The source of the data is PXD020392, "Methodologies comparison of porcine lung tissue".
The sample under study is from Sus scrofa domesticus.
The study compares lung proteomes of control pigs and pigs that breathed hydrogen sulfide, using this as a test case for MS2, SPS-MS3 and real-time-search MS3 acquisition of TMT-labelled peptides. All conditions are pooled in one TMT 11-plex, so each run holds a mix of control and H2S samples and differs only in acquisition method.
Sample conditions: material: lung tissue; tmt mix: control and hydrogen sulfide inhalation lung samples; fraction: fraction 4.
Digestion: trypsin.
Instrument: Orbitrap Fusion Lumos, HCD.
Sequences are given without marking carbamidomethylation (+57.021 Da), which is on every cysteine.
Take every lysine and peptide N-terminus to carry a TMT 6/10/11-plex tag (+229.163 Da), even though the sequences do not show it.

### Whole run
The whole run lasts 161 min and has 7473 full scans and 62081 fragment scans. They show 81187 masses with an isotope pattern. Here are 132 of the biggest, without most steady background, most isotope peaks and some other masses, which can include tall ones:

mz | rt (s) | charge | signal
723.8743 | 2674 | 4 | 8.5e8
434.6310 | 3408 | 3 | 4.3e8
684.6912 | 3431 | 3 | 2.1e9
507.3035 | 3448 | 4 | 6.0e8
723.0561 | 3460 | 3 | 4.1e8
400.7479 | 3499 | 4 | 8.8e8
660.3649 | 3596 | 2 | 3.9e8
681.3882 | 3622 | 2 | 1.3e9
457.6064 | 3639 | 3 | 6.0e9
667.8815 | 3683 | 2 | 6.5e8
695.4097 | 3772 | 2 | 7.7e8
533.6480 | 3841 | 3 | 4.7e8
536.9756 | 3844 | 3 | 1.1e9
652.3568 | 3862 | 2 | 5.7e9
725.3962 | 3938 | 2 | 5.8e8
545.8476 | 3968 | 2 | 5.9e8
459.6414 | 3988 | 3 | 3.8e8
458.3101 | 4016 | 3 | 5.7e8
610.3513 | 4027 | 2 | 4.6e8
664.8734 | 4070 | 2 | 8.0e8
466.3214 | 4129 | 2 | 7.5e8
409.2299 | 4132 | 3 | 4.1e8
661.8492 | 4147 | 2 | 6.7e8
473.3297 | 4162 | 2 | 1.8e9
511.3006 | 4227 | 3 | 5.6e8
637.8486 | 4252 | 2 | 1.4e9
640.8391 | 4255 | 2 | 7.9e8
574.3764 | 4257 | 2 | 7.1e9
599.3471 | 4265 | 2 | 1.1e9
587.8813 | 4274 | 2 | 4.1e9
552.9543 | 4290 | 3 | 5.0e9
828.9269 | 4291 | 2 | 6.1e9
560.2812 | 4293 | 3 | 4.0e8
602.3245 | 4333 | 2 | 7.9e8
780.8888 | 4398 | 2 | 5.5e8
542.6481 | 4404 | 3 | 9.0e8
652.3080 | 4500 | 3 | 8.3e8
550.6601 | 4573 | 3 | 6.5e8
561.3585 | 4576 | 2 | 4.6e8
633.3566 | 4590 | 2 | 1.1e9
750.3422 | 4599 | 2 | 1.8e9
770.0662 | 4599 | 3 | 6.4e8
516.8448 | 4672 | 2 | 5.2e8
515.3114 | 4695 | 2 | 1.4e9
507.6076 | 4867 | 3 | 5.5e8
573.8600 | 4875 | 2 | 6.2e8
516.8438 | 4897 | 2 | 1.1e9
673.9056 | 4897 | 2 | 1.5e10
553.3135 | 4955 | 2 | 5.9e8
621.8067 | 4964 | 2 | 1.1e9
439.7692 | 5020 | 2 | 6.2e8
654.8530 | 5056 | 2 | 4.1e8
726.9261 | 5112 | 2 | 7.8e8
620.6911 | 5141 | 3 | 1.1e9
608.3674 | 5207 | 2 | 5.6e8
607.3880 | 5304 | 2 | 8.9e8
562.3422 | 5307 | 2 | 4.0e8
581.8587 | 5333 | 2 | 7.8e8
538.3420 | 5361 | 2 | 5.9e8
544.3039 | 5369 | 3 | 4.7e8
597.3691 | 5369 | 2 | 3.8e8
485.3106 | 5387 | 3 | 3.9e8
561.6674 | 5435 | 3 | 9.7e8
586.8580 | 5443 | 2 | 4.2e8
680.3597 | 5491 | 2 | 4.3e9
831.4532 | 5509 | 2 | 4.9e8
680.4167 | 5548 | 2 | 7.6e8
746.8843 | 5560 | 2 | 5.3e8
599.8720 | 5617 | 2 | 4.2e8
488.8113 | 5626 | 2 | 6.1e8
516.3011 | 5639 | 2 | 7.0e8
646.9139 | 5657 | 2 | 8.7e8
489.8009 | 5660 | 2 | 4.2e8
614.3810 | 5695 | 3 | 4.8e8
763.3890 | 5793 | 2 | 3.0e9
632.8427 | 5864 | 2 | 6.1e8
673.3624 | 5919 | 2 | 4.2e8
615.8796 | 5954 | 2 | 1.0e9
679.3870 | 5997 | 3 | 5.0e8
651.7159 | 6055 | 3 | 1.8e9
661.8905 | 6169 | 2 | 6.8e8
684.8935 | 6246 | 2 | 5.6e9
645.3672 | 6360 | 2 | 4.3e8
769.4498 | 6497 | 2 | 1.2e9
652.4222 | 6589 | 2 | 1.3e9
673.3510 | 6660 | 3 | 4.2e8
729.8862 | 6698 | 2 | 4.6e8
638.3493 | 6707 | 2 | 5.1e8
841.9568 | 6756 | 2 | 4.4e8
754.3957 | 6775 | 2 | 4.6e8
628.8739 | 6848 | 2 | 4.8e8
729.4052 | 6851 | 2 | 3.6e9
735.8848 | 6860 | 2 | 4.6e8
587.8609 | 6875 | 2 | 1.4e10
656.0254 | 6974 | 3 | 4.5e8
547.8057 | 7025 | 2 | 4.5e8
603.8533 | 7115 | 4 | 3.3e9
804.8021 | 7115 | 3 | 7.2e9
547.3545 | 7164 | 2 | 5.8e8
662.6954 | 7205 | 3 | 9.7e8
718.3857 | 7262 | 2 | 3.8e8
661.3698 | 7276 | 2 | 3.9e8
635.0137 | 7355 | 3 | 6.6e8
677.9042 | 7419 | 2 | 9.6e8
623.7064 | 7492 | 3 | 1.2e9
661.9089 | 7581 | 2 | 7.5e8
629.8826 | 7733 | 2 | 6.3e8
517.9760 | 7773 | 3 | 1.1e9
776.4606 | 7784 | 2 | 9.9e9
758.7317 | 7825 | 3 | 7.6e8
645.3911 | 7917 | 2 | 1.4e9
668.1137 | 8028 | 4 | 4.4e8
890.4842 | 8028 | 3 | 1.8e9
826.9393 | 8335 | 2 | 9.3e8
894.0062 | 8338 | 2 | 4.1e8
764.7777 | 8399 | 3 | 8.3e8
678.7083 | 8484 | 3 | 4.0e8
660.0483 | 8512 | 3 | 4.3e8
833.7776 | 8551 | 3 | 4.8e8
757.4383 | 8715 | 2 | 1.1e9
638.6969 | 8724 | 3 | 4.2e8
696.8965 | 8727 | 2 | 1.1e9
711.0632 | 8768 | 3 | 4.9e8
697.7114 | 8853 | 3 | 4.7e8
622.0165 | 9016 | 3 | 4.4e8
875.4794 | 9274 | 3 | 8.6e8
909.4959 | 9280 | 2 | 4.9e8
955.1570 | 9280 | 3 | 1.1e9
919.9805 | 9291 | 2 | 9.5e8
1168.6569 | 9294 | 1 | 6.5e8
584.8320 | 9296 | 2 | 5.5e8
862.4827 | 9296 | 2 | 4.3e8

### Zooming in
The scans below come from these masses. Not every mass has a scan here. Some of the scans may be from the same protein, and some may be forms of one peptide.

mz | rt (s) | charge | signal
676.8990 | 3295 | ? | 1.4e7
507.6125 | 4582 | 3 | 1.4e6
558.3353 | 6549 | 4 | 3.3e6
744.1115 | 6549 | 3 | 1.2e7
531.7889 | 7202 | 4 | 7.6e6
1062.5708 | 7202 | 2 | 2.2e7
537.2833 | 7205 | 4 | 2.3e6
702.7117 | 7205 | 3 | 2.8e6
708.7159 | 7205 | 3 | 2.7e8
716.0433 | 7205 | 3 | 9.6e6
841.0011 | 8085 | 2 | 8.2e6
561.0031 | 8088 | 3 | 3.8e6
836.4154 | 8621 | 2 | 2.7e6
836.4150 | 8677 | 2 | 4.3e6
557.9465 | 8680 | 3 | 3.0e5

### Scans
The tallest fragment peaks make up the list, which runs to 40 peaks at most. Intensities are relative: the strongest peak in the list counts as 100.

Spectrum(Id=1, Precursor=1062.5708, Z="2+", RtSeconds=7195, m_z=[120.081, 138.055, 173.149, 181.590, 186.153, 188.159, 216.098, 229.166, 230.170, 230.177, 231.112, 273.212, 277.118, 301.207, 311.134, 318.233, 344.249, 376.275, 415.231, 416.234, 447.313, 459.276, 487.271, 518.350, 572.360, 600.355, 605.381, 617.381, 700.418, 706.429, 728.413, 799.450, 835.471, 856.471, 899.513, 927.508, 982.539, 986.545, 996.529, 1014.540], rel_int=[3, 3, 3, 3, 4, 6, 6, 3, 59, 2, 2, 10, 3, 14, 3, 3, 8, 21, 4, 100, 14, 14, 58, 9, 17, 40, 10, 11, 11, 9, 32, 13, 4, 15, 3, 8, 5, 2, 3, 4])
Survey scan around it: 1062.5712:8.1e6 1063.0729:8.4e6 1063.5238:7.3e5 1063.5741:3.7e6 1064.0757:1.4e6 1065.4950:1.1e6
Call: ADALQAGASQFETSAAK, probability 99%
Peaks accounted for: 120.08 immonium F; 216.10 int(SQ); 230.17 intact tag; 273.21 a1+; 277.12 int(FE); 301.21 b1+; 376.28 y1+; 416.23 b2+; 447.31 y2+; 459.28 a3+; 487.27 b3+; 518.35 y3+; 572.36 a4+; 600.36 b4+; 605.38 y4+; 700.42 a5+; 706.43 y5+; 728.41 b5+; 799.45 b6+; 835.47 y6+; 856.47 b7+; 899.51 a8+; 927.51 b8+; 982.54 y7+; 986.55 a9+; 996.53 b9-H2O+; 1014.54 b9+

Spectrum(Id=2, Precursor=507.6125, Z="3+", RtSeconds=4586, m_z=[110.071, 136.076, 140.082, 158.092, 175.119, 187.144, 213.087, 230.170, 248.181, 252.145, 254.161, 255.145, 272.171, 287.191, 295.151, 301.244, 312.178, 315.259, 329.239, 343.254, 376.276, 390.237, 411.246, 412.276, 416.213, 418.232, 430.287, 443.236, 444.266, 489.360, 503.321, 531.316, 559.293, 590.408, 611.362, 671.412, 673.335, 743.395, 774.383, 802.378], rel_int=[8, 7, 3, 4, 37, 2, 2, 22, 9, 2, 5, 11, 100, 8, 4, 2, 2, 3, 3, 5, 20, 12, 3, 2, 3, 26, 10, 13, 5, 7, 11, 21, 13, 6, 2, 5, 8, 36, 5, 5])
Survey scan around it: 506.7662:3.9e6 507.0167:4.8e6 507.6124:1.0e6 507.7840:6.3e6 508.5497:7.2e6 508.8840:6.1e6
Call: VDDNEETIK, probability 99%
Peaks accounted for: 230.17 intact tag; 287.19 y3-NH3++; 301.24 a1+; 329.24 b1+; 376.28 y1+; 444.27 b2+; 489.36 y2+; 559.29 b3+; 590.41 y3+; 673.34 b4+; 774.38 a5+; 802.38 b5+

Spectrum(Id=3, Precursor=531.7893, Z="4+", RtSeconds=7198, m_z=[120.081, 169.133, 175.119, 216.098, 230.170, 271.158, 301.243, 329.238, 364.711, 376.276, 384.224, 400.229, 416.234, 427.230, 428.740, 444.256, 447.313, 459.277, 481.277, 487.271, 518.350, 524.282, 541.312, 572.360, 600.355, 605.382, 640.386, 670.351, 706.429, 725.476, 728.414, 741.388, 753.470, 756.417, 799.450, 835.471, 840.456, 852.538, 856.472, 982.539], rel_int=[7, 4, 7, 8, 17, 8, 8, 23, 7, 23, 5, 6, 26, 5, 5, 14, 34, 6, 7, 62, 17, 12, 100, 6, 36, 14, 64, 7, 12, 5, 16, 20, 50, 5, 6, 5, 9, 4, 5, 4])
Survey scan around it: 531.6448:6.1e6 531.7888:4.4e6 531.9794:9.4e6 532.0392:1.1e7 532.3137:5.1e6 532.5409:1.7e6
The same neutral mass as scan 1, at another charge and at about the same time. The peaks in common include that scan's b7+, y1+, y2+, y3+, y4+, y5+, y6+ and y7+.
Call: ADALQAGASQFETSAAK, probability 99%
Peaks accounted for: 120.08 immonium F; 216.10 int(GAS); 230.17 intact tag; 376.28 y1+; 384.22 int(ALQA); 416.23 b2+; 447.31 y2+; 459.28 a3+; 487.27 b3+; 518.35 y3+; 572.36 a4+; 600.36 b4+; 605.38 y4+; 706.43 y5+; 728.41 b5+; 799.45 b6+; 835.47 y6+; 856.47 b7+; 982.54 y7+
Probable co-eluting peptide: VPDVLVAEPPTAR (3+), giving 175.12 y1+; 444.26 y4+; 541.31 y5+; 640.39 b4+; 670.35 y6+; 741.39 y7+; 753.47 b5+; 840.46 y8+; 852.54 b6+

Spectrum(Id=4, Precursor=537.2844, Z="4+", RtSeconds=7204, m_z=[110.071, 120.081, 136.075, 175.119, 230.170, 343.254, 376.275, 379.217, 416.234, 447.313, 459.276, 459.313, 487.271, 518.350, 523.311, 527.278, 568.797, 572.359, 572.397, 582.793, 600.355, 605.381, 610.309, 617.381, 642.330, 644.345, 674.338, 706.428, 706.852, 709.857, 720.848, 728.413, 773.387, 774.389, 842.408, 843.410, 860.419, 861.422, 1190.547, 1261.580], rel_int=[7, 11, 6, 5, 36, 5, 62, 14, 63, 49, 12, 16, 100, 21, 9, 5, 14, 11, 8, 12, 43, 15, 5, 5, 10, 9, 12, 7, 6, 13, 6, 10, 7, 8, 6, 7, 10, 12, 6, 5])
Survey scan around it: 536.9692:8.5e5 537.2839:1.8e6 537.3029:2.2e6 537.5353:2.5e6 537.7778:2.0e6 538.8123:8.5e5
Compared with scan 3, this peptide measures about 21.98 Da heavier. The peaks in common include that scan's b3+, b4+, b5+, y1+, y2+, y3+, y4+ and y5+.
Call: ADALQAGASQFETSAAK plus a sodium ion in place of a proton (+21.982 Da), site not determined, probability 90%
Peaks accounted for: 120.08 immonium F; 230.17 intact tag; 376.28 y1+; 416.23 b2+; 447.31 y2+; 459.28 a3+; 487.27 b3+; 518.35 y3+; 572.36 a4+; 600.36 b4+; 605.38 y4+; 610.31 y9++; 674.34 y11++; 706.43 y5+; 709.86 y12++; 728.41 b5+

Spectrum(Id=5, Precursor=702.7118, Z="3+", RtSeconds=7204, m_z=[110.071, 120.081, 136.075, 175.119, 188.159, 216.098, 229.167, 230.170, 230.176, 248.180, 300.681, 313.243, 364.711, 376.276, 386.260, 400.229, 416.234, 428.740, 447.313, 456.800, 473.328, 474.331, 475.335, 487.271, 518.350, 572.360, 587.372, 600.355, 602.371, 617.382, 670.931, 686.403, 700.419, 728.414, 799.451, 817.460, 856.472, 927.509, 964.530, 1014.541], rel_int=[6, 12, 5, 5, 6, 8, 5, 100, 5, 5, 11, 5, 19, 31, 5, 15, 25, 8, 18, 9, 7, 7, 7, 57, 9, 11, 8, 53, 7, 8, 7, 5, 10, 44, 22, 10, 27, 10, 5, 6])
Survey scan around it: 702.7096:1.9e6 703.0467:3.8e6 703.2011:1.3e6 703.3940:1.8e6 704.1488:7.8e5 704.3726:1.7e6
Compared with scan 1, this peptide measures about 18.01 Da lighter. Shared peaks include scan 1's b5+, b6+, b7+, b8+, b9+, y1+, y2+ and y3+. Moved by the same mass: that scan's y4+ to 587.37, y6+ to 817.46, y7+ to 964.53.
Call: ADALQAGASQFETS(-18.01)AAK, probability 80%; or ADALQAGASQFET(-18.01)SAAK, probability 5%
Peaks accounted for (top candidate): 120.08 immonium F; 216.10 int(SQ); 230.17 intact tag; 376.28 y1+; 400.23 y6-H2O++; 416.23 b2+; 447.31 y2+; 487.27 b3+; 518.35 y3+; 572.36 a4+; 587.37 y4+; 600.36 b4+; 700.42 a5+; 728.41 b5+; 799.45 b6+; 817.46 y6+; 856.47 b7+; 927.51 b8+; 964.53 y7+; 1014.54 b9+

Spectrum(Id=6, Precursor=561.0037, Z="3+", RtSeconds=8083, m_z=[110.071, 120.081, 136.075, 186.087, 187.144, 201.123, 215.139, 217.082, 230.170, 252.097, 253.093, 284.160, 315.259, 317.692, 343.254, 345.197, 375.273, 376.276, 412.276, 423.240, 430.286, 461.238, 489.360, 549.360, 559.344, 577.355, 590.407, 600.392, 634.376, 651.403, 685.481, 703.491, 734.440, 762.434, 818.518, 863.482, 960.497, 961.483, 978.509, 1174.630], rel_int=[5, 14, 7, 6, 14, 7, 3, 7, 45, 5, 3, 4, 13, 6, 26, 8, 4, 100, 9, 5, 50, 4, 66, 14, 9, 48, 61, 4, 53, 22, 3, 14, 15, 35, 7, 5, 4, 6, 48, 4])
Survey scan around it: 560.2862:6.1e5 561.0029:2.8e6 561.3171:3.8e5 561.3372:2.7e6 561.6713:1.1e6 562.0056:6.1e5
Call: ISFGQTDLTIK, probability 99%
Peaks accounted for: 120.08 immonium F; 186.09 int(GQ); 187.14 int(LT-CO); 215.14 int(LT); 217.08 int(TD); 230.17 intact tag; 315.26 a1+; 343.25 b1+; 376.28 y1+; 412.28 b2-H2O+; 430.29 b2+; 489.36 y2+; 549.36 a3+; 559.34 b3-H2O+; 577.36 b3+; 590.41 y3+; 634.38 b4+; 685.48 y4-H2O+; 703.49 y4+; 734.44 a5+; 762.43 b5+; 818.52 y5+; 863.48 b6+; 960.50 b7-H2O+; 961.48 b7-NH3+; 978.51 b7+; 1174.63 b9-H2O+

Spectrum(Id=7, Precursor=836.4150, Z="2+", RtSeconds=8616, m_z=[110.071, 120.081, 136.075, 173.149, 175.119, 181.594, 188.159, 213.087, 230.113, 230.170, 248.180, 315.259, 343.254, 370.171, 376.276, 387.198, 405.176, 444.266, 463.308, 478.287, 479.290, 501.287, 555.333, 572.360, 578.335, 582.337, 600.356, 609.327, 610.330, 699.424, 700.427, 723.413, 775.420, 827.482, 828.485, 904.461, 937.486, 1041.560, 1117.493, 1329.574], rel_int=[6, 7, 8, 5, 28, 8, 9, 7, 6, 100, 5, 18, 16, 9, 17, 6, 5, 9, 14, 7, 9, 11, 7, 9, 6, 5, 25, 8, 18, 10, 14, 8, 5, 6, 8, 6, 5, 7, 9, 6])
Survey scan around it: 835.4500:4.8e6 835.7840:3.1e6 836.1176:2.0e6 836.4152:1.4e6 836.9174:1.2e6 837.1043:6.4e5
Call: LPDGYEFSFPN(+0.98)R, probability 95%
Peaks accounted for: 120.08 immonium F; 136.08 immonium Y; 175.12 y1+; 230.17 intact tag; 315.26 a1+; 343.25 b1+; 370.17 y3-NH3+; 387.20 y3+; 555.33 b3+; 775.42 b5+; 904.46 b6+; 1117.49 y9+; 1329.57 y11+

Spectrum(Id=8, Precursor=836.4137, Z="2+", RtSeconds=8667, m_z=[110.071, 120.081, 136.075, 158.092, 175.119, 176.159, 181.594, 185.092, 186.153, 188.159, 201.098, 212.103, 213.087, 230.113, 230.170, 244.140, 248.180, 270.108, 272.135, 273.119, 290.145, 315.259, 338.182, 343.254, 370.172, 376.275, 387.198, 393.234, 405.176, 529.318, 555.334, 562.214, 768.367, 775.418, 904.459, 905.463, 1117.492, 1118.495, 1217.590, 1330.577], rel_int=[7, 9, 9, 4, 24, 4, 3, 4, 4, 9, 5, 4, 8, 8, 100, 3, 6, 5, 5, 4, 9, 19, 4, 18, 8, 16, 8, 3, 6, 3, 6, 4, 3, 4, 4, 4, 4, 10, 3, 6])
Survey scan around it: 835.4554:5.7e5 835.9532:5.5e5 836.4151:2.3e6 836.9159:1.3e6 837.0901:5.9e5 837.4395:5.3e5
The same precursor as scan 7. The peaks in common include scan 7's b1+, b3+, b5+, b6+, y1+, y3+ and y9+.
Call: LPDGYEFSFPN(+0.98)R, probability 99%
Peaks accounted for: 120.08 immonium F; 136.08 immonium Y; 158.09 y1-NH3+; 175.12 y1+; 230.17 intact tag; 270.11 int(PDG); 272.14 y2-H2O+; 273.12 y2-NH3+; 290.15 y2+; 315.26 a1+; 343.25 b1+; 370.17 y3-NH3+; 387.20 y3+; 555.33 b3+; 562.21 int(PDGYE); 768.37 y6+; 775.42 b5+; 904.46 b6+; 905.46 b6+ isotope; 1117.49 y9+

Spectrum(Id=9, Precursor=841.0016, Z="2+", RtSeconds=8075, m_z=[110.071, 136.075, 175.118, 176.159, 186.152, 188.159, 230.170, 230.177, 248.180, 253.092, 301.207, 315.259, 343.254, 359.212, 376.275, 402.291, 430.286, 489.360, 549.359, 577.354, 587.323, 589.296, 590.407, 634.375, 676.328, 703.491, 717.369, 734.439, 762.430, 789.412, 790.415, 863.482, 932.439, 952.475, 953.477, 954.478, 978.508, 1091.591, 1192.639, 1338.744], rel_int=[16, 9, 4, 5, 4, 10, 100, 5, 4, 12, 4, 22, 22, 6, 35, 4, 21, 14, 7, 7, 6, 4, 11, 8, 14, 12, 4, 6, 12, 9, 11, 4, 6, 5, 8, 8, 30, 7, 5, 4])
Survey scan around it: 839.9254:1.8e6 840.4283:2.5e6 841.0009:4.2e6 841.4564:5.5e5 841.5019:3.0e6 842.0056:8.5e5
The same neutral mass as scan 6, in a different charge state and at about the same time. Recurring here: scan 6's b4+, b5+, b6+, b7+, y1+, y2+, y3+ and y4+.
Call: ISFGQTDLTIK, probability 99%
Peaks accounted for: 230.17 intact tag; 315.26 a1+; 343.25 b1+; 376.28 y1+; 402.29 a2+; 430.29 b2+; 489.36 y2+; 549.36 a3+; 577.35 b3+; 590.41 y3+; 634.38 b4+; 703.49 y4+; 734.44 a5+; 762.43 b5+; 863.48 b6+; 978.51 b7+; 1091.59 b8+; 1192.64 b9+; 1338.74 y10+

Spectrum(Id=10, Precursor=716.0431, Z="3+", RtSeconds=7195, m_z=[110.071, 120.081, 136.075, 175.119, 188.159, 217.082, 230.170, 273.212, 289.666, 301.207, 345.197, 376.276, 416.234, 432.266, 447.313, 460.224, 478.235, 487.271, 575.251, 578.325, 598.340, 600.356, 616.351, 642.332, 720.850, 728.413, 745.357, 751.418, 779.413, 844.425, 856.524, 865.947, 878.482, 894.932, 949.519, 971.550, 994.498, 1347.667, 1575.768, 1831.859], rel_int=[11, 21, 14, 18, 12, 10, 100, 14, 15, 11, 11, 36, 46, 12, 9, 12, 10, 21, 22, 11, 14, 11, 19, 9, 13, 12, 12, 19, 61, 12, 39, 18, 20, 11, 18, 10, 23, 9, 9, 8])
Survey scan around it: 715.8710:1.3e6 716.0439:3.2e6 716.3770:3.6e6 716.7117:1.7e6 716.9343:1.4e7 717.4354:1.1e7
Same neutral mass as scan 4, in a different charge state and at about the same time. Recurring here: that scan's b2+, b3+, b4+, b5+, y1+ and y2+.
Call: ADALQAGASQFETSAAK, carrying a sodium ion in place of a proton (+21.982 Da) at an undetermined site, probability 90%
Peaks accounted for: 120.08 immonium F; 230.17 intact tag; 273.21 a1+; 301.21 b1+; 376.28 y1+; 416.23 b2+; 447.31 y2+; 487.27 b3+; 600.36 b4+; 728.41 b5+; 865.95 y15++; 1347.67 y11+

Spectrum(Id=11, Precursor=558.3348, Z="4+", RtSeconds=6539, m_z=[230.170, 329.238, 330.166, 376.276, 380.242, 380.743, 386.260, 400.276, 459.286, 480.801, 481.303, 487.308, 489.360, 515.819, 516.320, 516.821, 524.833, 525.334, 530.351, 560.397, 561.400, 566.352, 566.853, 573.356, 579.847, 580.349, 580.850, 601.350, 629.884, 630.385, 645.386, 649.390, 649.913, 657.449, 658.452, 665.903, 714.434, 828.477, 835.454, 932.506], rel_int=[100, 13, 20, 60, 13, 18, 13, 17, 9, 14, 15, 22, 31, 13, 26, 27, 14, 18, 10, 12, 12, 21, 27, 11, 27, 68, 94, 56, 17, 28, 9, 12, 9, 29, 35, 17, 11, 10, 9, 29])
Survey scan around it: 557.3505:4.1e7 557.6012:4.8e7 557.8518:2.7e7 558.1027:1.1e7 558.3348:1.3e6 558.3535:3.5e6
Call: VASNLNLKPGECLK, probability 99%
Peaks accounted for: 230.17 intact tag; 329.24 b1+; 376.28 y1+; 400.28 b2+; 487.31 b3+; 489.36 y2+; 573.36 a4+; 601.35 b4+; 645.39 y7++; 649.39 y3+; 649.91 b8++; 714.43 b5+; 828.48 b6+; 835.45 y5+; 932.51 y6+

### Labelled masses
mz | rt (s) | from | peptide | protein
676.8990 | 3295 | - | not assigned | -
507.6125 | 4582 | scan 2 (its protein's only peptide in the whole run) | VDDNEETIK | AK1 (rests on one peptide)
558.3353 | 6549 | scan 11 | VASNLNLKPGECLK | LGALS1
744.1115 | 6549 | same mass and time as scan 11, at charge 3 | VASNLNLKPGECLK | LGALS1
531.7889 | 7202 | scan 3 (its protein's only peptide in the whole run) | ADALQAGASQFETSAAK | VAMP3 (rests on one peptide)
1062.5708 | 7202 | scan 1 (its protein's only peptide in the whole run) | ADALQAGASQFETSAAK | VAMP3 (rests on one peptide)
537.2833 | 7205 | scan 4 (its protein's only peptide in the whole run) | ADALQAGASQFETSAAK and a sodium ion in place of a proton (+21.982 Da), position not fixed by the fragments | VAMP3 (rests on one peptide)
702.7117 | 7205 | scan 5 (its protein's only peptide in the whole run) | ADALQAGASQFETS(-18.01)AAK (site uncertain) | VAMP3 (rests on one peptide)
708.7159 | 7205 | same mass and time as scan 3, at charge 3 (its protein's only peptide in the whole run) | ADALQAGASQFETSAAK | VAMP3 (rests on one peptide)
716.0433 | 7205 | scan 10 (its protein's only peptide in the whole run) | ADALQAGASQFETSAAK with a sodium ion in place of a proton (+21.982 Da); the site is not settled | VAMP3 (rests on one peptide)
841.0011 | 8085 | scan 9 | ISFGQTDLTIK | LGALS1
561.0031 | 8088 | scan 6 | ISFGQTDLTIK | LGALS1
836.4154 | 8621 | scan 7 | LPDGYEFSFPN(+0.98)R | LGALS1
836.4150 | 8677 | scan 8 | LPDGYEFSFPN(+0.98)R | LGALS1
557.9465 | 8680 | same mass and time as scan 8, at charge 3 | LPDGYEFSFPN(+0.98)R | LGALS1

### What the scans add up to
- Scans 6, 7, 8, 9 and 11: 3 peptides of Galectin-1 (LGALS1, Q49I35). These scans cover residues 6-19 and 90-112 of its 135 residues.